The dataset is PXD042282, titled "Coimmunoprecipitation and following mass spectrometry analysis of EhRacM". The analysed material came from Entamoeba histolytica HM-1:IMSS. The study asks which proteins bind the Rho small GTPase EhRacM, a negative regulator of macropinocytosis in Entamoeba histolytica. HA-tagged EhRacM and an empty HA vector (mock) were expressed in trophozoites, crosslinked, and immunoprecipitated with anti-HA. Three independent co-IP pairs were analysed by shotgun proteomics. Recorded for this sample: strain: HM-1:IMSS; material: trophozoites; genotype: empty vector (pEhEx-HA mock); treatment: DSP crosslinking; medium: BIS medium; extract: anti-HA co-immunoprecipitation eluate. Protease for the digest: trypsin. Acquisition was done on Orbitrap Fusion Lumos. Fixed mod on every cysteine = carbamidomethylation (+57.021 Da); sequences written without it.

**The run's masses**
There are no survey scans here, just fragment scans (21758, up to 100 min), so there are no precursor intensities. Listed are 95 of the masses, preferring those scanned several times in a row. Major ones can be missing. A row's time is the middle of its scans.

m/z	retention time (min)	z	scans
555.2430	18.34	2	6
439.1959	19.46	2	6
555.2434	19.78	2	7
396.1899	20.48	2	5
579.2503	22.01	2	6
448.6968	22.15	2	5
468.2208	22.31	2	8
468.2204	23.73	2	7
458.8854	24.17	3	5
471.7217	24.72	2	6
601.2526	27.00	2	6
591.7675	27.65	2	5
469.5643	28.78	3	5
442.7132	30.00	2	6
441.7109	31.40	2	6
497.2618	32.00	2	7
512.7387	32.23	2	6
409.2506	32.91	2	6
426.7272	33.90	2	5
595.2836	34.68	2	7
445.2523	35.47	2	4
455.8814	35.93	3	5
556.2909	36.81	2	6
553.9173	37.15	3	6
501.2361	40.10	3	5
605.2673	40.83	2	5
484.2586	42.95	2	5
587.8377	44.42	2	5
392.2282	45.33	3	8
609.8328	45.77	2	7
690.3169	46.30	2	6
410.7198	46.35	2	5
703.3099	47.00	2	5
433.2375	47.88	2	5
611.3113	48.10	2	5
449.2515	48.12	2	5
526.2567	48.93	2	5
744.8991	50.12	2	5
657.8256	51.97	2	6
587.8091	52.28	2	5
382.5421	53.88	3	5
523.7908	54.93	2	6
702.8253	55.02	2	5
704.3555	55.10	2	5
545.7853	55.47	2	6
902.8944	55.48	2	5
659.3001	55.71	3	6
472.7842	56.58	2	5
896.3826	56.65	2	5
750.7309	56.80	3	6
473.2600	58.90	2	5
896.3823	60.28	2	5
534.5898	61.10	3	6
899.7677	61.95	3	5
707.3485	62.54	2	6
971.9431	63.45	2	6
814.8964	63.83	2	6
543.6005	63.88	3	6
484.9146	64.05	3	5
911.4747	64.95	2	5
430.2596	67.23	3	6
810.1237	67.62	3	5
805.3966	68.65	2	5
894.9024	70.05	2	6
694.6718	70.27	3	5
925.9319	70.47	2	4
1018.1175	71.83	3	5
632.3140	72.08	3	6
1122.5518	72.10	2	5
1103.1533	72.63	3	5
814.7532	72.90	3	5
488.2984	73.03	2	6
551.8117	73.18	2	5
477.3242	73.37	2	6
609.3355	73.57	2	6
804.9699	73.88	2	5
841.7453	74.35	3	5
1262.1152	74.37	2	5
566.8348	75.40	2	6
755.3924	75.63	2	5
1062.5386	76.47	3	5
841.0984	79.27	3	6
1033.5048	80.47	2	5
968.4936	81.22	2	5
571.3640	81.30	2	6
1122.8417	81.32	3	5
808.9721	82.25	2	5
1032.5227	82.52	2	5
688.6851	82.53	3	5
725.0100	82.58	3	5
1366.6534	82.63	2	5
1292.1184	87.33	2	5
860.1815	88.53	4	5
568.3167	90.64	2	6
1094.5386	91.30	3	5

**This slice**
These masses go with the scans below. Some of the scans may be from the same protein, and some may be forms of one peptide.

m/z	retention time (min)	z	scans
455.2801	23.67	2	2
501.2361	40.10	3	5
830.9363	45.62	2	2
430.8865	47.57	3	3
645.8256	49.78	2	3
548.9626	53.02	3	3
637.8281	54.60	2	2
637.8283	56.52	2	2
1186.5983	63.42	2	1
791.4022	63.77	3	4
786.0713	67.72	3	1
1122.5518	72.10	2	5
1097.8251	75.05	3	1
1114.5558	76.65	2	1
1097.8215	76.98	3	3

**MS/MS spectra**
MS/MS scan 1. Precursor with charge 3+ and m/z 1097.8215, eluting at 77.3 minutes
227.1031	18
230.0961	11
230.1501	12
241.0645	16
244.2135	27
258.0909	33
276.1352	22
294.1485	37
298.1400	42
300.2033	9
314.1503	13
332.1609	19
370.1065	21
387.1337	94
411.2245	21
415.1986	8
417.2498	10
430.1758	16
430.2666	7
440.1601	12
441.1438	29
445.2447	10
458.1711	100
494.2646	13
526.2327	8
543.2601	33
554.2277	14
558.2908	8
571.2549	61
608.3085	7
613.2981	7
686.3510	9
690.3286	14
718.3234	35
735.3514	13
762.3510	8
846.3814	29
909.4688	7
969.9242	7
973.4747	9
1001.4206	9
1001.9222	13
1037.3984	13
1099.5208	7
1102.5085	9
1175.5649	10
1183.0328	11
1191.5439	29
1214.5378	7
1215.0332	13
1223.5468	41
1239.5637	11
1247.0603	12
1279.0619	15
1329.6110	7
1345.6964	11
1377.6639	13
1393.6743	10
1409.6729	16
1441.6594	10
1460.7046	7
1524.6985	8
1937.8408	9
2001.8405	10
Candidate peptides: {"CPEALFQPSFLGMECN(deam)GIHETTYNSIM(ox)K": "98%"}
Protein: Actin (EHI_107290, P11426)
Explained peaks: b4 at 458.1711 | b3 at 387.1337 | b5 at 571.2549 | PEA internal at 298.1400 | y21(2+) at 1223.5468 | y2 at 294.1485 | b6 at 718.3234 | a5 at 543.2601 | b2 at 258.0909 | b7 at 846.3814 | y21-CH4SO(2+) at 1191.5439 | y2-H2O at 276.1352 | PEAL internal at 411.2245 | PSF internal at 332.1609 | PE internal at 227.1031 | a4 at 430.1758 | y12 at 1409.6729 | y22-NH3(2+) at 1279.0619 | a6 at 690.3286 | y17(2+) 13C at 1001.9222 | PSF-H2O internal at 314.1503 | y4 at 494.2646 | y21-NH3(2+) at 1215.0332 | y2-CH4SO at 230.1501 | b4-H2O at 440.1601 | y10 at 1239.5637 | a2 at 230.0961 | y10-CH4SO at 1175.5649 | y17 at 2001.8405 | PSFL internal at 445.2447 | y17-CH4SO at 1937.8408 | y8 at 973.4747 | y17(2+) at 1001.4206 | PEALFQ internal at 686.3510 | y9 at 1102.5085 | PEALF internal at 558.2908 | y13 at 1524.6985 | y4-CH4SO at 430.2666 | y5 at 608.3085 | y8-CH4SO at 909.4688 | y21-H2O(2+) at 1214.5378 | y13-CH4SO at 1460.7046

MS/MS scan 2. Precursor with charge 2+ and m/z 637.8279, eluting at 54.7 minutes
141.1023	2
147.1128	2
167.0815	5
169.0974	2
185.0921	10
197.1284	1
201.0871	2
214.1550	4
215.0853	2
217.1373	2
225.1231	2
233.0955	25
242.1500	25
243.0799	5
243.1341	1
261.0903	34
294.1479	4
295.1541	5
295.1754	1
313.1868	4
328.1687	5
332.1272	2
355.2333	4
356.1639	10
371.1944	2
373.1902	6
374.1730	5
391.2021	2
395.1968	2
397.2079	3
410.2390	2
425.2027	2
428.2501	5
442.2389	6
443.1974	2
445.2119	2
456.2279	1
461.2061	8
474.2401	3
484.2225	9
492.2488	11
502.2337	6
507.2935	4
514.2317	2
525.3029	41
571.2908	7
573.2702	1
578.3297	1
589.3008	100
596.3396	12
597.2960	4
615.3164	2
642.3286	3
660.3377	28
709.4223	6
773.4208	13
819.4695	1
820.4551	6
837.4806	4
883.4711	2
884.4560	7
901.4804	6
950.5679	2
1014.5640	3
Candidate peptides: {"EMIQLAPPTM(ox)K": "99%"}
Protein: Actin (EHI_107290, P11426)
Explained peaks: y5 at 589.3008 | y5-CH4SO at 525.3029 | b2 at 261.0903 | y6 at 660.3377 | a2 at 233.0955 | IQ internal at 242.1500 | y7 at 773.4208 | y6-CH4SO at 596.3396 | y4 at 492.2488 | b3-H2O at 356.1639 | b4-H2O at 484.2225 | y8-NH3 at 884.4560 | y5-H2O at 571.2908 | y8 at 901.4804 | y8-H2O(2+) at 442.2389 | MIQ internal at 373.1902 | b4 at 502.2337 | y7-CH4SO at 709.4223 | b3 at 374.1730 | y4-CH4SO at 428.2501 | b2-H2O at 243.0799 | y5(2+) at 295.1541 | y8-CH4SO at 837.4806 | QLA internal at 313.1868 | IQL internal at 355.2333 | IQ-CO internal at 214.1550 | y2 at 294.1479 | y9 at 1014.5640 | y4-H2O at 474.2401 | y6-H2O at 642.3286 | y9-CH4SO at 950.5679 | AP-CO internal at 141.1023 | y3 at 395.1968 | PPTM(ox) internal at 443.1974 | b5 at 615.3164 | AP internal at 169.0974 | y1 at 147.1128 | y8-H2O at 883.4711 | QLAP internal at 410.2390

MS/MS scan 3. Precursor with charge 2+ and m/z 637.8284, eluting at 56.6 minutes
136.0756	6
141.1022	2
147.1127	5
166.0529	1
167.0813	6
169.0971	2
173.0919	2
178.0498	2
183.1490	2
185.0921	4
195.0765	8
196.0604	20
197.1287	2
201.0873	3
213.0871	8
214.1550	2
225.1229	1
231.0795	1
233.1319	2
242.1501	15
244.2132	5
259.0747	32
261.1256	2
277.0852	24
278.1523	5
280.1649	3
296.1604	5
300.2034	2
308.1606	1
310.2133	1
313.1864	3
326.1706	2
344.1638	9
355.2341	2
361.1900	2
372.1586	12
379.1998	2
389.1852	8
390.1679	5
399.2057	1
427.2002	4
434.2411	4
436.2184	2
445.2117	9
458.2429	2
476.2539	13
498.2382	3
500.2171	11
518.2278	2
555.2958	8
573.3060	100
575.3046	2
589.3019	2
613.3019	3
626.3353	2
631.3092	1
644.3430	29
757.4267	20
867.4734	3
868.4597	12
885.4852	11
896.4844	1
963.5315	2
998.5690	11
Candidate peptides: {"EM(ox)IQLAPPTMK": "99%"}
Protein: Actin (EHI_107290, P11426)
Explained peaks: y5 at 573.3060 | b2-H2O at 259.0747 | y6 at 644.3430 | b2 at 277.0852 | y7 at 757.4267 | IQ internal at 242.1501 | y4 at 476.2539 | b3-H2O at 372.1586 | y8-NH3 at 868.4597 | y8 at 885.4852 | y9 at 998.5690 | b4-H2O at 500.2171 | M(ox)IQ internal at 389.1852 | y5-H2O at 555.2958 | b2-CH4SO at 213.0871 | PPT internal at 296.1604 | b3 at 390.1679 | y2 at 278.1523 | y1 at 147.1127 | y8-H2O(2+) at 434.2411 | PPTM internal at 427.2002 | b5-H2O at 613.3019 | QLA internal at 313.1864 | y8-H2O at 867.4734 | y2-NH3 at 261.1256 | AP internal at 169.0971 | b4 at 518.2278 | IQL internal at 355.2341 | AP-CO internal at 141.1022 | y3 at 379.1998 | y6-H2O at 626.3353 | y4-H2O at 458.2429 | y3-H2O at 361.1900 | b3-CH4SO at 326.1706 | IQ-CO internal at 214.1550 | b5 at 631.3092

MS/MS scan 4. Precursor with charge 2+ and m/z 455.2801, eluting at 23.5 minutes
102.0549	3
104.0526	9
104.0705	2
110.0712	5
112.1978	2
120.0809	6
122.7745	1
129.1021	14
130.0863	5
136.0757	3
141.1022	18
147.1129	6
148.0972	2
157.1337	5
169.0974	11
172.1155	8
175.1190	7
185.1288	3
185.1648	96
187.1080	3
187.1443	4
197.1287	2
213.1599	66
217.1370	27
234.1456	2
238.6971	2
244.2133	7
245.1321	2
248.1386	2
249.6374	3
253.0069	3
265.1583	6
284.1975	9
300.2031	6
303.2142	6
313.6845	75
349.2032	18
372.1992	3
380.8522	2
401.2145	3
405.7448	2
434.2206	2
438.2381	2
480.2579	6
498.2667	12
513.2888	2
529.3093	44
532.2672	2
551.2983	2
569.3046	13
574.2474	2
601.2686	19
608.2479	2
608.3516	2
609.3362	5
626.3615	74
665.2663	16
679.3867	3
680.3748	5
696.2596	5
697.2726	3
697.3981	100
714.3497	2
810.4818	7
Candidate peptides: {"VIAPPERK": "99%"}
Protein: Actin (EHI_107290, P11426)
Explained peaks: y6 at 697.3981 | a2 at 185.1648 | y5(2+) at 313.6845 | y5 at 626.3615 | b2 at 213.1599 | y4 at 529.3093 | y6(2+) at 349.2032 | AP-CO internal at 141.1022 | y1-H2O at 129.1021 | AP internal at 169.0974 | b3 at 284.1975 | y7 at 810.4818 | y1 at 147.1129 | y2 at 303.2142 | y4(2+) at 265.1583 | PPER internal at 480.2579 | y1-NH3 at 130.0863 | y5-NH3 at 609.3362 | y6-NH3 at 680.3748 | IA-CO internal at 157.1337 | imm E at 102.0549 | y6-H2O at 679.3867 | IA internal at 185.1288 | y5-H2O at 608.3516 | y7(2+) at 405.7448

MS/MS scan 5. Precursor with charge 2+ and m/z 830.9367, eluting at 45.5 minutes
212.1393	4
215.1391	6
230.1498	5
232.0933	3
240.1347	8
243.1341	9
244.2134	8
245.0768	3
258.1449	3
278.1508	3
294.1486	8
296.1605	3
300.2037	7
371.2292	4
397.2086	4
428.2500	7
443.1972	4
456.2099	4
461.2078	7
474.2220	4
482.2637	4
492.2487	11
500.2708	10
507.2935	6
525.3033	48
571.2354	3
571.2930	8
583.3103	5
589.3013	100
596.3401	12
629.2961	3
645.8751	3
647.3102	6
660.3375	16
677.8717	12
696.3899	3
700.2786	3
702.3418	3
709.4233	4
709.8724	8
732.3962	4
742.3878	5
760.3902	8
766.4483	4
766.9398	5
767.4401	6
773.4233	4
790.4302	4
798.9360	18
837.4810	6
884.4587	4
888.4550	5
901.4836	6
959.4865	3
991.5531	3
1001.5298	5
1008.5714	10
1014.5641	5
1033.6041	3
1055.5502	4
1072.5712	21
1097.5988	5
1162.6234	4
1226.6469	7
Relative to scan 2, the neutral mass is about 386.22 Da heavier. Recurring here: scan 2's y2, y4, y5, y6, y7, y8 and y9. Moved by the same mass: that scan's b2 to 647.3102 (b5 here), b3 to 760.3902 (b6 here), b4 to 888.4550 (b7 here), b5 to 1001.5298 (b8 here).
Candidate peptides: {"LEKEM(ox)IQLAPPTM(ox)K": "99%"}
Protein: Actin (EHI_107290, P11426)
Explained peaks: y5 at 589.3013 | y5-CH4SO at 525.3033 | b9 at 1072.5712 | parent-CH4SO(2+) at 798.9360 | y6 at 660.3375 | y12-CH4SO(2+) at 677.8717 | y6-CH4SO at 596.3401 | y4 at 492.2487 | b9-CH4SO at 1008.5714 | b4 at 500.2708 | b2 at 243.1341 | y2 at 294.1486 | y12(2+) at 709.8724 | y5-H2O at 571.2930 | EK-H2O internal at 240.1347 | b6 at 760.3902 | y11-CH4SO at 1226.6469 | y4-CH4SO at 428.2500 | b5 at 647.3102 | y8 at 901.4836 | y8-CH4SO at 837.4810 | a2 at 215.1391 | b8 at 1001.5298 | y2-CH4SO at 230.1498 | y10-CH4SO at 1097.5988 | b5-CH4SO at 583.3103 | b7 at 888.4550 | b6-H2O at 742.3878 | y9 at 1014.5641 | y7 at 773.4233 | b4-H2O at 482.2637 | b3 at 371.2292 | y7-CH4SO at 709.4233 | a6 at 732.3962 | PPTM(ox) internal at 443.1972 | b9-NH3 at 1055.5502 | y8-NH3 at 884.4587 | b6-CH4SO at 696.3899 | EK internal at 258.1449 | b5-H2O at 629.2961 | PPT-H2O internal at 278.1508 | PPT internal at 296.1605

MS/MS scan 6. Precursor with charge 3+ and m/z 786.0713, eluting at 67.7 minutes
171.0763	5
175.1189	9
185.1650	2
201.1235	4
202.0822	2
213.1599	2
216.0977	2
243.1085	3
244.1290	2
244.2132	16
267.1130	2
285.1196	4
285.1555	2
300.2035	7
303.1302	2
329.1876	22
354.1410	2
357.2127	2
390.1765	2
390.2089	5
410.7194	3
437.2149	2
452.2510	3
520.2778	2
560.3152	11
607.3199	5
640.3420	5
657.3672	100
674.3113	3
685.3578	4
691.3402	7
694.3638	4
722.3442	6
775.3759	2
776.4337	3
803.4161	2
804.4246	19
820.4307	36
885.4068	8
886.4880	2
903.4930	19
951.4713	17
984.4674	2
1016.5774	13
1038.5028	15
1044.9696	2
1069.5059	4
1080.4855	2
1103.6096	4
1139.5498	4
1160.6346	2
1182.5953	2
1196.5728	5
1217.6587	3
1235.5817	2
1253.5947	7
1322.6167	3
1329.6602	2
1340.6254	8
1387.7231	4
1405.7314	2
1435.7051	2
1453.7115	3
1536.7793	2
Candidate peptides: {"KDLYGNIVLSGGTSMYPGINTR": "99%"}
Protein: Actin (EHI_107290, P11426)
Explained peaks: y6 at 657.3672 | y7 at 820.4307 | y6(2+) at 329.1876 | b7 at 804.4246 | b8 at 903.4930 | y8 at 951.4713 | y9 at 1038.5028 | b9 at 1016.5774 | y5 at 560.3152 | y1 at 175.1189 | y13 at 1340.6254 | b6 at 691.3402 | y12 at 1253.5947 | y3 at 390.2089 | y11 at 1196.5728 | y6-NH3 at 640.3420 | b10 at 1103.6096 | y10 at 1139.5498 | b14-H2O at 1387.7231 | b14-H2O(2+) at 694.3638 | LS internal at 201.1235 | b6-NH3 at 674.3113 | y14 at 1453.7115 | y13-H2O at 1322.6167 | b12 at 1217.6587 | y7(2+) at 410.7194 | b8(2+) at 452.2510 | a7 at 776.4337 | SGGT internal at 303.1302 | b3 at 357.2127 | IV internal at 213.1599 | b15 at 1536.7793 | GNI internal at 285.1555 | b4 at 520.2778 | b11 at 1160.6346 | IV-CO internal at 185.1650 | y12-H2O at 1235.5817 | NT internal at 216.0977 | b2 at 244.1290 | b14 at 1405.7314 | SGG internal at 202.0822 | y14-H2O at 1435.7051

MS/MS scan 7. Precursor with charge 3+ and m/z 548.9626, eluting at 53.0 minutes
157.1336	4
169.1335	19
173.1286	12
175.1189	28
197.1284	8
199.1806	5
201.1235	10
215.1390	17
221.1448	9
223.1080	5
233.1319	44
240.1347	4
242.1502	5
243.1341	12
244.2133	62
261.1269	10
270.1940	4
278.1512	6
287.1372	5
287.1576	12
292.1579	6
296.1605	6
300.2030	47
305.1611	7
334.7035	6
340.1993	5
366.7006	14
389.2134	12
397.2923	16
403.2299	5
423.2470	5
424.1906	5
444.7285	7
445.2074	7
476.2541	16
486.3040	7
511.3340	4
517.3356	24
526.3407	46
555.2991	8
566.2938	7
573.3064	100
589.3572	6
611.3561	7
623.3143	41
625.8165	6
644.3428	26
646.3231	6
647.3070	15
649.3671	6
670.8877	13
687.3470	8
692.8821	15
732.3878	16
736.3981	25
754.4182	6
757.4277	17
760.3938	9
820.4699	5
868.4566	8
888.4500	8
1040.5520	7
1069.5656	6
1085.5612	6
Compared with scan 5, this peptide measures about 15.99 Da lighter. Shared peaks include that scan's b2, b5, b6 and b7. Moved by the same mass: scan 5's y2 to 278.1512, y4 to 476.2541, y5 to 573.3064, y6 to 644.3428, y7 to 757.4277.
Candidate peptides: {"LEKEM(ox)IQLAPPTMK": "99%"}
Protein: Actin (EHI_107290, P11426)
Explained peaks: y5 at 573.3064 | y6 at 644.3428 | y7 at 757.4277 | a2 at 215.1390 | y4 at 476.2541 | b5 at 647.3070 | y5(2+) at 287.1576 | b2 at 243.1341 | y2-NH3 at 261.1269 | b6 at 760.3938 | y5-H2O at 555.2991 | b7 at 888.4500 | y8-NH3 at 868.4566 | b7(2+) at 444.7285 | PPT internal at 296.1605 | y2 at 278.1512

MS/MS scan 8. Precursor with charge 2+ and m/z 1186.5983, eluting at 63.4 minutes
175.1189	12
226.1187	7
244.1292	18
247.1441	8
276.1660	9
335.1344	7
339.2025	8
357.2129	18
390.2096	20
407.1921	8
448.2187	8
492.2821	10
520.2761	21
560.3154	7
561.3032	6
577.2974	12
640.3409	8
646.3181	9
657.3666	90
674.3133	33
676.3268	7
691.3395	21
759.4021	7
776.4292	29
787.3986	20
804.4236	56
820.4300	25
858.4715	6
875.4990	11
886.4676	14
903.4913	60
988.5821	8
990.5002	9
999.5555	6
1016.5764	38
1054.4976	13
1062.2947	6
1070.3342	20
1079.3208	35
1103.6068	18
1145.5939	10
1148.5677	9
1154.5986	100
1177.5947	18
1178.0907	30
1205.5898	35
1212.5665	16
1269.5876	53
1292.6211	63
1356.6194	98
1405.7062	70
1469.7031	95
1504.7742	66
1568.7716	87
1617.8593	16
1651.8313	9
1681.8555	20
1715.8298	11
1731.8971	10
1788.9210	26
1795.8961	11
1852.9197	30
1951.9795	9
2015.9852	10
Compared with scan 6, the neutral mass is about 15.99 Da heavier. The peaks in common include scan 6's b8, b9, b10, y1, y3, y5, y6 and y7. Shifted by that mass: that scan's y9 to 1054.4976, y11 to 1212.5665, y12 to 1269.5876, y13 to 1356.6194, y14 to 1469.7031.
Candidate peptides: {"KDLYGNIVLSGGTSM(ox)YPGINTR": "99%"}
Protein: Actin (EHI_107290, P11426)
Explained peaks: parent-CH4SO(2+) at 1154.5986 | y13 at 1356.6194 | y14 at 1469.7031 | y6 at 657.3666 | y15 at 1568.7716 | y14-CH4SO at 1405.7062 | y15-CH4SO at 1504.7742 | y13-CH4SO at 1292.6211 | b8 at 903.4913 | b7 at 804.4236 | y12 at 1269.5876 | b9 at 1016.5764 | y12-CH4SO at 1205.5898 | b6-NH3 at 674.3133 | parent-NH3(2+) at 1178.0907 | y18 at 1852.9197 | a7 at 776.4292 | y18-CH4SO at 1788.9210 | y7 at 820.4300 | b4 at 520.2761 | b6 at 691.3395 | b7-NH3 at 787.3986 | y16 at 1681.8555 | y3 at 390.2096 | b2 at 244.1292 | b3 at 357.2129 | b10 at 1103.6068 | parent-H2O(2+) at 1177.5947 | y11 at 1212.5665 | y16-CH4SO at 1617.8593 | b8-NH3 at 886.4676 | y9 at 1054.4976 | y1 at 175.1189 | b5 at 577.2974 | b16 at 1715.8298 | y17 at 1795.8961 | a8 at 875.4990 | y19 at 2015.9852 | a4 at 492.2821 | y17-CH4SO at 1731.8971 | b16-CH4SO at 1651.8313 | y11-CH4SO at 1148.5677 | y19-CH4SO at 1951.9795 | y9-CH4SO at 990.5002 | y2 at 276.1660 | LYGN internal at 448.2187 | a9 at 988.5821 | y6-NH3 at 640.3409 | b3-H2O at 339.2025 | YGN internal at 335.1344 | y5 at 560.3154 | b2-H2O at 226.1187 | b9-NH3 at 999.5555

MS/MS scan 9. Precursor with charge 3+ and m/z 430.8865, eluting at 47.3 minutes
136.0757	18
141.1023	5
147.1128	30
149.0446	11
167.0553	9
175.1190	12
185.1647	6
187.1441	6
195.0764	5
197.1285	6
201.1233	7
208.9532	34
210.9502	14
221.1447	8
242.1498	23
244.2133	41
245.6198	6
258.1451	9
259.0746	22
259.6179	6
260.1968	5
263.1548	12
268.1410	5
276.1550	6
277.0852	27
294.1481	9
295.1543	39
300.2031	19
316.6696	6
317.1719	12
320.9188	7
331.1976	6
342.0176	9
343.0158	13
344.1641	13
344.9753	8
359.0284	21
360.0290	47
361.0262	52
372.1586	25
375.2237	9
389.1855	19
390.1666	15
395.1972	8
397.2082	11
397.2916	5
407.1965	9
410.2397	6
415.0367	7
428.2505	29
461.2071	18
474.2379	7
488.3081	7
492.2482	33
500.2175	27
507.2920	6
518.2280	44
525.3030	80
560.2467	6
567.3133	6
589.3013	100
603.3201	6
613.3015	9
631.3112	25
Against scan 3, this peptide measures about 16.00 Da heavier. The peaks in common include that scan's b2, b3, b4, b5 and y1. Shifted by that mass: scan 3's y2 to 294.1481, y3 to 395.1972, y4 to 492.2482, y5 to 589.3013.
Candidate peptides: {"EM(ox)IQLAPPTM(ox)K": "99%"}
Protein: Actin (EHI_107290, P11426)
Explained peaks: y5 at 589.3013 | y5-CH4SO at 525.3030 | b4 at 518.2280 | y5(2+) at 295.1543 | y4 at 492.2482 | y1 at 147.1128 | y4-CH4SO at 428.2505 | b2 at 277.0852 | b4-H2O at 500.2175 | b5 at 631.3112 | b3-H2O at 372.1586 | b2-H2O at 259.0746 | M(ox)IQ internal at 389.1855 | b3 at 390.1666 | y5-CH4SO(2+) at 263.1548 | y2 at 294.1481 | b5-H2O at 613.3015 | y3 at 395.1972 | y4-H2O at 474.2379 | y3-CH4SO at 331.1976 | QLAP internal at 410.2397 | b5-CH4SO at 567.3133 | a5 at 603.3201

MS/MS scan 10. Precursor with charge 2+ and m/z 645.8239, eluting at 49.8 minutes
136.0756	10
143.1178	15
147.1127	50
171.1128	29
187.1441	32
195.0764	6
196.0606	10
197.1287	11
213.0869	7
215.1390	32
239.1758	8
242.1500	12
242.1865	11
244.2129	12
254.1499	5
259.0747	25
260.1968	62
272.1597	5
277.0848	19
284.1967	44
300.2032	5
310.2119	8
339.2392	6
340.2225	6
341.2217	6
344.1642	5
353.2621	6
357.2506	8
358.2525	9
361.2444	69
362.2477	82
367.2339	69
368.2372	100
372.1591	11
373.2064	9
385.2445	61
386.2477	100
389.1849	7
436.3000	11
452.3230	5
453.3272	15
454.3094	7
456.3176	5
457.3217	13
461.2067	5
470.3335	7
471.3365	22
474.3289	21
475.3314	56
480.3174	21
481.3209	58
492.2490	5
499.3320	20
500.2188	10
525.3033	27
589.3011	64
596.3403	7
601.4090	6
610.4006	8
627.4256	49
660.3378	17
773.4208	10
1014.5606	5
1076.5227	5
Same neutral mass as scan 9, in a different charge state, but 3 min later. The peaks in common include scan 9's b2, y1, y4 and y5.
Candidate peptides: {"EM(ox)IQLAPPTM(ox)K": "90%"}
Protein: Actin (EHI_107290, P11426)
Explained peaks: y5 at 589.3011 | y1 at 147.1127 | y5-CH4SO at 525.3033 | b2-H2O at 259.0747 | b2 at 277.0848 | y6 at 660.3378 | b3-H2O at 372.1591 | b4-H2O at 500.2188 | y7 at 773.4208 | b2-CH4SO at 213.0869 | y6-CH4SO at 596.3403 | y4 at 492.2490 | y9 at 1014.5606

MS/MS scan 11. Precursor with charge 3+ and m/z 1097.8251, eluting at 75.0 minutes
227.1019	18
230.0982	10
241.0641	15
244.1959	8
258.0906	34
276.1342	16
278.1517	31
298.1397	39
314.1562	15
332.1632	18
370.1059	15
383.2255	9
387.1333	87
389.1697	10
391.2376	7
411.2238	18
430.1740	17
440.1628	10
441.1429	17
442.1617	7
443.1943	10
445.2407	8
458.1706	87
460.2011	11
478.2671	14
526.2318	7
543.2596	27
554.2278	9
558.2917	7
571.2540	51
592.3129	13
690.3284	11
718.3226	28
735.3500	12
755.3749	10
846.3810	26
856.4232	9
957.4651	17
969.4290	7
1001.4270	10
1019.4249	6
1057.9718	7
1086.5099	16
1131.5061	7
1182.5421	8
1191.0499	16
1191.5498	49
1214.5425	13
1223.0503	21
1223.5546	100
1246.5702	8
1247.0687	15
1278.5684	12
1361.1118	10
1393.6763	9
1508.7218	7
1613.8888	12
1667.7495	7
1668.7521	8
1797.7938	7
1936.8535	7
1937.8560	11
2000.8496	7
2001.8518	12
The same precursor as scan 1, but 2 min earlier. A modification may sit on another residue here, which would move the fragments between the two sites. Recurring here: scan 1's b2, b3, b4, b5, b6, b7, y17 and y17(2+).
Candidate peptides: {"CPEALFQPSFLGM(ox)ECN(deam)GIHETTYNSIMK": "95%"}
Protein: Actin (EHI_107290, P11426)
Explained peaks: y10 at 1223.5546 | b4 at 458.1706 | b3 at 387.1333 | b5 at 571.2540 | PEA internal at 298.1397 | b2 at 258.0906 | y2 at 278.1517 | b6 at 718.3226 | a5 at 543.2596 | b7 at 846.3810 | PE internal at 227.1019 | PSF internal at 332.1632 | PEAL internal at 411.2238 | a4 at 430.1740 | y8 at 957.4651 | y9 at 1086.5099 | FQ internal at 276.1342 | y4 at 478.2671 | y5 at 592.3129 | y21-H2O(2+) at 1214.5425 | y17 at 2001.8518 | y22-H2O(2+) at 1278.5684 | a6 at 690.3284 | y23(2+) at 1361.1118 | a2 at 230.0982 | b4-H2O at 440.1628 | y17(2+) at 1001.4270 | y6 at 755.3749 | y7 at 856.4232 | y12 at 1393.6763 | y14 at 1668.7521 | y13 at 1508.7218 | y19(2+) at 1131.5061 | y15 at 1797.7938 | y3 at 391.2376 | PEALF internal at 558.2917 | y18(2+) at 1057.9718

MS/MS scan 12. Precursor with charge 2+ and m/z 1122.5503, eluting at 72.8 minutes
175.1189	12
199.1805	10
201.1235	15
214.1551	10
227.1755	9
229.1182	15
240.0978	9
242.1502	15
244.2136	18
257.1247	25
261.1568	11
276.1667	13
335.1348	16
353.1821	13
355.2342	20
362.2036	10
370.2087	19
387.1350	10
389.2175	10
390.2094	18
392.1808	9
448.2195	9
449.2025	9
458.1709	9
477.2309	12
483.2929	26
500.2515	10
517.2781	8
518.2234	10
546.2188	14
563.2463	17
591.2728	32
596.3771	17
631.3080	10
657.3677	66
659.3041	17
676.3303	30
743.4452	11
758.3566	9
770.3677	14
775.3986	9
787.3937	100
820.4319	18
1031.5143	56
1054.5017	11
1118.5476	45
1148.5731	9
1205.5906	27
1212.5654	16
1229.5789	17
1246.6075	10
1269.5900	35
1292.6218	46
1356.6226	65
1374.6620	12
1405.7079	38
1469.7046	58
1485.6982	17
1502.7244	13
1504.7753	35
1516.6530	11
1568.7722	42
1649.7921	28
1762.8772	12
Compared with scan 8, the neutral mass is about 128.10 Da lighter. Shared peaks include scan 8's y6, y7, y9, y11, y12, y13, y14 and y15. Moved by the same mass: that scan's b3 to 229.1182 (b2 here), b4 to 392.1808 (b3 here), b5 to 449.2025 (b4 here), b6 to 563.2463 (b5 here), b7 to 676.3303 (b6 here).
Candidate peptides: {"DLYGNIVLSGGTSM(ox)YPGINTR": "99%"}
Protein: Actin (EHI_107290, P11426)
Explained peaks: y6 at 657.3677 | y13 at 1356.6226 | y14 at 1469.7046 | y13-CH4SO at 1292.6218 | y15 at 1568.7722 | y14-CH4SO at 1405.7079 | y12 at 1269.5900 | y15-CH4SO at 1504.7753 | b6 at 676.3303 | y12-CH4SO at 1205.5906 | y7 at 820.4319 | y3 at 390.2094 | b6-NH3 at 659.3041 | b5 at 563.2463 | YGN internal at 335.1348 | y11 at 1212.5654 | a2 at 201.1235 | b2 at 229.1182 | b5-NH3 at 546.2188 | y2 at 276.1667 | y1 at 175.1189 | y9 at 1054.5017 | b3 at 392.1808 | b7 at 775.3986 | y11-CH4SO at 1148.5731 | LYGN internal at 448.2195 | b4 at 449.2025
Apparently also in the isolation window: ILQQLFQQQSPFPVNDTNK (2+), giving b2 at 227.1755 | y2 at 261.1568 | b3 at 355.2342 | y3 at 362.2036 | y4 at 477.2309 | b4 at 483.2929 | y5 at 591.2728 | b5 at 596.3771 | b6 at 743.4452 | y7 at 787.3937 | y9 at 1031.5143 | y10 at 1118.5476 | y11 at 1246.6075 | y12 at 1374.6620 | y13 at 1502.7244 | y14 at 1649.7921 | y15 at 1762.8772

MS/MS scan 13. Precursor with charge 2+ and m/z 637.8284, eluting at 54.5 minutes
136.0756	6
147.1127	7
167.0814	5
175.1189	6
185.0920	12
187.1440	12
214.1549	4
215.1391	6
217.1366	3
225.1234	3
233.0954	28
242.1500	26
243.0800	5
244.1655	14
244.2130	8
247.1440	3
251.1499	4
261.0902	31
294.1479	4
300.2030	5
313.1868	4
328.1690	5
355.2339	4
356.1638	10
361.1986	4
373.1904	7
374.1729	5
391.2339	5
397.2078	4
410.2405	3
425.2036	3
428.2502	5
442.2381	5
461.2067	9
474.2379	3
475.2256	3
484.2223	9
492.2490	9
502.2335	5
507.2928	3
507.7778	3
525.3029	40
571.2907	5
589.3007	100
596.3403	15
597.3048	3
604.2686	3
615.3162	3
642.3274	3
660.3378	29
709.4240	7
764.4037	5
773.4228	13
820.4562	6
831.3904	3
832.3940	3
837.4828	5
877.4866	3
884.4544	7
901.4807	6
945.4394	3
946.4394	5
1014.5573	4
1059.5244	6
The same precursor as scan 2 and at about the same time. The peaks in common include scan 2's y1, y2, y4, y5, y6, y7, y8 and y9.
Candidate peptides: {"EMIQLAPPTM(ox)K": "99%"}
Protein: Actin (EHI_107290, P11426)
Explained peaks: y5 at 589.3007 | y5-CH4SO at 525.3029 | b2 at 261.0902 | y6 at 660.3378 | a2 at 233.0954 | IQ internal at 242.1500 | y6-CH4SO at 596.3403 | y7 at 773.4228 | b3-H2O at 356.1638 | y4 at 492.2490 | b4-H2O at 484.2223 | y8-NH3 at 884.4544 | MIQ internal at 373.1904 | y7-CH4SO at 709.4240 | y1 at 147.1127 | y8 at 901.4807 | y5-H2O at 571.2907 | y8-H2O(2+) at 442.2381 | b3 at 374.1729 | y4-CH4SO at 428.2502 | y8-CH4SO at 837.4828 | b4 at 502.2335 | b2-H2O at 243.0800 | QLA internal at 313.1868 | y2 at 294.1479 | IQ-CO internal at 214.1549 | y9 at 1014.5573 | IQL internal at 355.2339 | y6-H2O at 642.3274 | b5-H2O at 597.3048 | y4-H2O at 474.2379 | QLAP internal at 410.2405 | y4-NH3 at 475.2256 | b5 at 615.3162

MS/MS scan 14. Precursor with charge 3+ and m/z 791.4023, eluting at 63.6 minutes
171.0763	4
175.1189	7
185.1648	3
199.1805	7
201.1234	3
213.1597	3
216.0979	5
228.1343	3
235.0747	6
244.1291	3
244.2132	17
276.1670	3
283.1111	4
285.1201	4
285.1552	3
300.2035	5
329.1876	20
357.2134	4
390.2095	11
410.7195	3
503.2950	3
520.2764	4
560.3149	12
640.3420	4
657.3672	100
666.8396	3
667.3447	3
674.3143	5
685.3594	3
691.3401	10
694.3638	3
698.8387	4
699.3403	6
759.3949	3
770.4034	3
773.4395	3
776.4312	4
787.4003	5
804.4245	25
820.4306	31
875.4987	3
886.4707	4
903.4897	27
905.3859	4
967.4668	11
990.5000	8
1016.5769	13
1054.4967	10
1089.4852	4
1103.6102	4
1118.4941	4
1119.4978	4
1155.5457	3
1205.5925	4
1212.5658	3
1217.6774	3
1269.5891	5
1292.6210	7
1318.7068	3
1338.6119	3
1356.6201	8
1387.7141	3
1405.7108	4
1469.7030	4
The same neutral mass as scan 8, at another charge and at about the same time. Shared peaks include that scan's y5, y6, y7, y9, y11, y12, y13 and y14.
Candidate peptides: {"KDLYGNIVLSGGTSM(ox)YPGINTR": "99%"}
Protein: Actin (EHI_107290, P11426)
Explained peaks: y6 at 657.3672 | y7 at 820.4306 | b8 at 903.4897 | b7 at 804.4245 | y6(2+) at 329.1876 | b9 at 1016.5769 | y5 at 560.3149 | y3 at 390.2095 | y8 at 967.4668 | b6 at 691.3401 | y9 at 1054.4967 | y9-CH4SO at 990.5000 | y13 at 1356.6201 | y1 at 175.1189 | y13-CH4SO at 1292.6210 | SM(ox) internal at 235.0747 | y12 at 1269.5891 | NT internal at 216.0979 | b6-NH3 at 674.3143 | b7-NH3 at 787.4003 | b10 at 1103.6102 | y12-CH4SO at 1205.5925 | a7 at 776.4312 | y6-NH3 at 640.3420 | y14-CH4SO at 1405.7108 | b8-NH3 at 886.4707 | y14 at 1469.7030 | b4 at 520.2764 | b3 at 357.2134 | y7(2+) at 410.7195 | y2 at 276.1670 | LS internal at 201.1234 | b2 at 244.1291 | IV-CO internal at 185.1648 | y13-H2O at 1338.6119 | b13 at 1318.7068 | y11 at 1212.5658 | y10 at 1155.5457 | NI internal at 228.1343 | GNI internal at 285.1552 | IV internal at 213.1597 | b14-H2O at 1387.7141 | y4 at 503.2950 | a8 at 875.4987 | b14-H2O(2+) at 694.3638

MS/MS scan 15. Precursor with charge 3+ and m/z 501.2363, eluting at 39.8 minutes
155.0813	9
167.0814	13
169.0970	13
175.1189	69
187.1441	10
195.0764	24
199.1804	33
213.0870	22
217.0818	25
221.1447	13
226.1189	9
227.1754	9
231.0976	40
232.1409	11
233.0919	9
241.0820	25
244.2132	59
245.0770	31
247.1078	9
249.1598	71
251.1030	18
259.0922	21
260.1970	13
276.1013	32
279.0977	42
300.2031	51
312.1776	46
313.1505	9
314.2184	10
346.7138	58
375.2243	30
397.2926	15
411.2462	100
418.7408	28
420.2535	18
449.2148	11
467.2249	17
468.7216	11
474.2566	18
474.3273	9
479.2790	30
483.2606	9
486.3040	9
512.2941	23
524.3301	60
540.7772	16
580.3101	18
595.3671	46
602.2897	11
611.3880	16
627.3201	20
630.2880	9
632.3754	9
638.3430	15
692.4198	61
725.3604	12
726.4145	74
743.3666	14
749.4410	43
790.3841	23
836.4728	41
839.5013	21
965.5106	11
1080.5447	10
Candidate peptides: {"EEYDESGPAIVHR": "99%"}
Protein: Actin (EHI_107290, P11426)
Explained peaks: y3 at 411.2462 | y1 at 175.1189 | y6 at 692.4198 | y4 at 524.3301 | y6(2+) at 346.7138 | y5 at 595.3671 | y2 at 312.1776 | y7 at 749.4410 | YD internal at 279.0977 | y8 at 836.4728 | a2 at 231.0976 | DE internal at 245.0770 | y7(2+) at 375.2243 | y8(2+) at 418.7408 | ES internal at 217.0818 | b2-H2O at 241.0820 | b2 at 259.0922 | YD-CO internal at 251.1030 | y9-H2O(2+) at 474.2566 | y10(2+) at 540.7772 | PA internal at 169.0970 | y9 at 965.5106 | y10 at 1080.5447 | GPA internal at 226.1189 | SGPA internal at 313.1505 | GP internal at 155.0813 | y9(2+) at 483.2606

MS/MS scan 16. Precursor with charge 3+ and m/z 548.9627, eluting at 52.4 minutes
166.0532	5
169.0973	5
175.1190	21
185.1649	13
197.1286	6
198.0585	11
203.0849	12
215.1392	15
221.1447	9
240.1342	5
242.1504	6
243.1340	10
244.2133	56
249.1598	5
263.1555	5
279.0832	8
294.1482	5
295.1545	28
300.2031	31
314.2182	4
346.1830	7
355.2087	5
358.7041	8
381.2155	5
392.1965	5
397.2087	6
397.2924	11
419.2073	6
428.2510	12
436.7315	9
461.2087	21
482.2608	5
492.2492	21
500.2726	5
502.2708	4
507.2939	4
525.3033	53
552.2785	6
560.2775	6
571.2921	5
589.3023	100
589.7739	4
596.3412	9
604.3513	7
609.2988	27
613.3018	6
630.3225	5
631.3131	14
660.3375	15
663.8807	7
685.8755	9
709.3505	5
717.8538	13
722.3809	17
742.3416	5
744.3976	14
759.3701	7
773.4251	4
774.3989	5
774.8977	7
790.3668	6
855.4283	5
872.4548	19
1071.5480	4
Compared with scan 5, this peptide measures about 15.99 Da lighter. The peaks in common include that scan's b2, b4, y2, y4, y5, y6 and y7. Moved by the same mass: that scan's b5 to 631.3131, b6 to 744.3976, b7 to 872.4548.
Candidate peptides: {"LEKEMIQLAPPTM(ox)K": "99%"}
Protein: Actin (EHI_107290, P11426)
Explained peaks: y5 at 589.3023 | y5-CH4SO at 525.3033 | y5(2+) at 295.1545 | y4 at 492.2492 | b7 at 872.4548 | y6 at 660.3375 | a2 at 215.1392 | b6 at 744.3976 | b5 at 631.3131 | y4-CH4SO at 428.2510 | b2 at 243.1340 | b7(2+) at 436.7315 | y6-CH4SO at 596.3412 | b5-H2O at 613.3018 | y5-CH4SO(2+) at 263.1555 | y2 at 294.1482 | b4 at 500.2726 | y5-H2O at 571.2921 | b7-NH3 at 855.4283 | b4-H2O at 482.2608 | y7 at 773.4251 | KEMI internal at 502.2708

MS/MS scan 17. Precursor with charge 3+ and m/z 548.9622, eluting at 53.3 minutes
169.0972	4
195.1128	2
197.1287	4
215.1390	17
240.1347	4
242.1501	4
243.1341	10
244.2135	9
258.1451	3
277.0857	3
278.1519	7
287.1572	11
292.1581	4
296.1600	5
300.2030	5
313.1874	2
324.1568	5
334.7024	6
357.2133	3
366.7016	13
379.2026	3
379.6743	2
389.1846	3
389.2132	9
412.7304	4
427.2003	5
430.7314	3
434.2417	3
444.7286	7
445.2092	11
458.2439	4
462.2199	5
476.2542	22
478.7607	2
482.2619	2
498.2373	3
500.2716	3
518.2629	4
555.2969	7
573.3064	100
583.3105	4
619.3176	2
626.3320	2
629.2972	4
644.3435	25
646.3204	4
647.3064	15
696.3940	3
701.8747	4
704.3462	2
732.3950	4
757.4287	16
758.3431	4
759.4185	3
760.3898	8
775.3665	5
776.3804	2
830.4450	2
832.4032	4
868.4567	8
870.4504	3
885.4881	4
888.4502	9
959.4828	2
The same precursor as scan 7 and at about the same time. Recurring here: that scan's b7, b7(2+), y2, y4, y5, y5(2+), y6 and y7.
Candidate peptides: {"LEKEM(ox)IQLAPPTMK": "99%"}
Protein: Actin (EHI_107290, P11426)
Explained peaks: y5 at 573.3064 | y6 at 644.3435 | y4 at 476.2542 | a2 at 215.1390 | y7 at 757.4287 | b5 at 647.3064 | y5(2+) at 287.1572 | b2 at 243.1341 | b7 at 888.4502 | b6 at 760.3898 | y8-NH3 at 868.4567 | b7(2+) at 444.7286 | y2 at 278.1519 | y5-H2O at 555.2969 | PPT internal at 296.1600 | PPTM internal at 427.2003 | b5(2+) at 324.1568 | y12(2+) at 701.8747 | KEM(ox)I internal at 518.2629 | y8 at 885.4881 | b5-H2O at 629.2972 | EK-H2O internal at 240.1347 | y4-H2O at 458.2439 | b5-CH4SO at 583.3105 | IQ internal at 242.1501 | AP internal at 169.0972 | a6 at 732.3950 | b4 at 500.2716 | EM(ox) internal at 277.0857 | y8-H2O(2+) at 434.2417 | b6-CH4SO at 696.3940 | y3 at 379.2026 | M(ox)IQ internal at 389.1846 | EK internal at 258.1451 | QLA internal at 313.1874 | b4-H2O at 482.2619 | PP internal at 195.1128 | y6-H2O at 626.3320
Apparently also in the isolation window: VKEILSAAGAEIDEAK (3+), giving b3 at 357.2133 | y4 at 462.2199 | y6 at 704.3462 | y8 at 832.4032

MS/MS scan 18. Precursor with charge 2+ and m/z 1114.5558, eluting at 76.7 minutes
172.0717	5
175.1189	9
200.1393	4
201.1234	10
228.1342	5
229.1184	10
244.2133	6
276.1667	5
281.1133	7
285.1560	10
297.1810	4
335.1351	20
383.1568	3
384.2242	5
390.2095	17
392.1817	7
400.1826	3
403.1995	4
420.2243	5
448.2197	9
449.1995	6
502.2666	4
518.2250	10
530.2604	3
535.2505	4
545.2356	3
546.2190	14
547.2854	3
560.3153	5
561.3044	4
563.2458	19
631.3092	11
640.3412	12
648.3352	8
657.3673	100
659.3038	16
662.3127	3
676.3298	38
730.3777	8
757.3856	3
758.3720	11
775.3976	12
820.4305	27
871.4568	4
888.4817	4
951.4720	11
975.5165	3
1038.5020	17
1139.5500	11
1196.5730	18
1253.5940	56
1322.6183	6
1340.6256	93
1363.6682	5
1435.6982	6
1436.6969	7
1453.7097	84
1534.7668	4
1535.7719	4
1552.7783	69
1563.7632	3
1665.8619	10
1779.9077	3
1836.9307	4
Against scan 12, the neutral mass is about 15.99 Da lighter. The peaks in common include that scan's b5, b6, b7, y1, y2, y3, y6 and y7. Moved by the same mass: that scan's y9 to 1038.5020, y11 to 1196.5730, y12 to 1253.5940, y13 to 1340.6256, y14 to 1453.7097.
Candidate peptides: {"DLYGNIVLSGGTSMYPGINTR": "99%"}
Protein: Actin (EHI_107290, P11426)
Explained peaks: y6 at 657.3673 | y13 at 1340.6256 | y14 at 1453.7097 | y15 at 1552.7783 | y12 at 1253.5940 | b6 at 676.3298 | y7 at 820.4305 | YGN internal at 335.1351 | b5 at 563.2458 | y11 at 1196.5730 | y3 at 390.2095 | y9 at 1038.5020 | b6-NH3 at 659.3038 | b5-NH3 at 546.2190 | b7 at 775.3976 | y6-NH3 at 640.3412 | y10 at 1139.5500 | y8 at 951.4720 | b7-NH3 at 758.3720 | a2 at 201.1234 | b2 at 229.1184 | GNI internal at 285.1560 | y16 at 1665.8619 | LYGN internal at 448.2197 | y1 at 175.1189 | a6 at 648.3352 | b3 at 392.1817 | y14-H2O 13C at 1436.6969 | y13-H2O at 1322.6183 | b4 at 449.1995 | y14-H2O at 1435.6982 | y2 at 276.1667 | GNIV internal at 384.2242 | y5 at 560.3153 | NI internal at 228.1342 | GN internal at 172.0717 | y18 at 1836.9307 | b8 at 888.4817 | y15-H2O 13C at 1535.7719 | b8-NH3 at 871.4568 | y15-H2O at 1534.7668 | NI-CO internal at 200.1393 | a5 at 535.2505 | b5-H2O at 545.2356 | b9 at 975.5165 | b7-H2O at 757.3856 | y17 at 1779.9077

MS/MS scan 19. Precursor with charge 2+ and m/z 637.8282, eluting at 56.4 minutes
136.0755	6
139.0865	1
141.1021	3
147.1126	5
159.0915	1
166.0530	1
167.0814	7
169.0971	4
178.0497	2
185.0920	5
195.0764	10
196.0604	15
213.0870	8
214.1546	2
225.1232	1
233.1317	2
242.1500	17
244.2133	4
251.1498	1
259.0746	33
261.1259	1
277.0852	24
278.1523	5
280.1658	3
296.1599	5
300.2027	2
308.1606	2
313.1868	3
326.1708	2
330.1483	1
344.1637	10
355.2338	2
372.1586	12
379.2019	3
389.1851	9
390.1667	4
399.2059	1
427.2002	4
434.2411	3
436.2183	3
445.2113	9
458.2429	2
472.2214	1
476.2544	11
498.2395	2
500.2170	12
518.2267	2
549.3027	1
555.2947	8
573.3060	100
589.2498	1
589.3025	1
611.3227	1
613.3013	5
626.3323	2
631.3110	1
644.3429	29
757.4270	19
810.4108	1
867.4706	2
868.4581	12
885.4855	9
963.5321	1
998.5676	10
Same precursor as scan 3 and at about the same time. The peaks in common include scan 3's y2, y3, y4, y5, y6, y7, y8 and y9.
Candidate peptides: {"EM(ox)IQLAPPTMK": "99%"}
Protein: Actin (EHI_107290, P11426)
Explained peaks: y5 at 573.3060 | b2-H2O at 259.0746 | y6 at 644.3429 | b2 at 277.0852 | y7 at 757.4270 | IQ internal at 242.1500 | y8-NH3 at 868.4581 | b3-H2O at 372.1586 | b4-H2O at 500.2170 | y4 at 476.2544 | y9 at 998.5676 | y8 at 885.4855 | M(ox)IQ internal at 389.1851 | y5-H2O at 555.2947 | b2-CH4SO at 213.0870 | b5-H2O at 613.3013 | y1 at 147.1126 | y2 at 278.1523 | PPT internal at 296.1599 | PPTM internal at 427.2002 | AP internal at 169.0971 | b3 at 390.1667 | AP-CO internal at 141.1021 | y3 at 379.2019 | y8-H2O(2+) at 434.2411 | QLA internal at 313.1868 | IQL internal at 355.2338 | y4-H2O at 458.2429 | b3-CH4SO at 326.1708 | y8-H2O at 867.4706 | y6-H2O at 626.3323 | IQ-CO internal at 214.1546 | b4 at 518.2267 | y2-NH3 at 261.1259 | b5 at 631.3110 | PTM internal at 330.1483

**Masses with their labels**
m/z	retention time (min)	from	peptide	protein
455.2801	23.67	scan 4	VIAPPERK	EHI_107290
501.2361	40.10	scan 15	EEYDESGPAIVHR	EHI_107290
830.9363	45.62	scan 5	LEKEM(ox)IQLAPPTM(ox)K	EHI_107290
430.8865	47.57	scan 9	EM(ox)IQLAPPTM(ox)K	EHI_107290
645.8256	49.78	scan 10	EM(ox)IQLAPPTM(ox)K	EHI_107290
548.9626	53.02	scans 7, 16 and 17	LEKEM(ox)IQLAPPTMK	EHI_107290
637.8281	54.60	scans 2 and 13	EMIQLAPPTM(ox)K	EHI_107290
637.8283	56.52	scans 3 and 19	EM(ox)IQLAPPTMK	EHI_107290
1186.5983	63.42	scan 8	KDLYGNIVLSGGTSM(ox)YPGINTR	EHI_107290
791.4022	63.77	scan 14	KDLYGNIVLSGGTSM(ox)YPGINTR	EHI_107290
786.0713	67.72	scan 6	KDLYGNIVLSGGTSMYPGINTR	EHI_107290
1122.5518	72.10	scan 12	DLYGNIVLSGGTSM(ox)YPGINTR	EHI_107290
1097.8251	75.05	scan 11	CPEALFQPSFLGM(ox)ECN(deam)GIHETTYNSIMK	EHI_107290
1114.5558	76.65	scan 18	DLYGNIVLSGGTSMYPGINTR	EHI_107290
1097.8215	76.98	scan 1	CPEALFQPSFLGMECN(deam)GIHETTYNSIM(ox)K	EHI_107290

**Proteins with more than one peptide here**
- Scans 1, 2, 3, 4, 5, 6, 7, 8, 9, 10, 11, 12, 13, 14, 15, 16, 17, 18 and 19: 7 peptides of Actin (EHI_107290, P11426). These scans cover residues 258-285, 292-327, 330-337 and 361-373 of its 376 residues.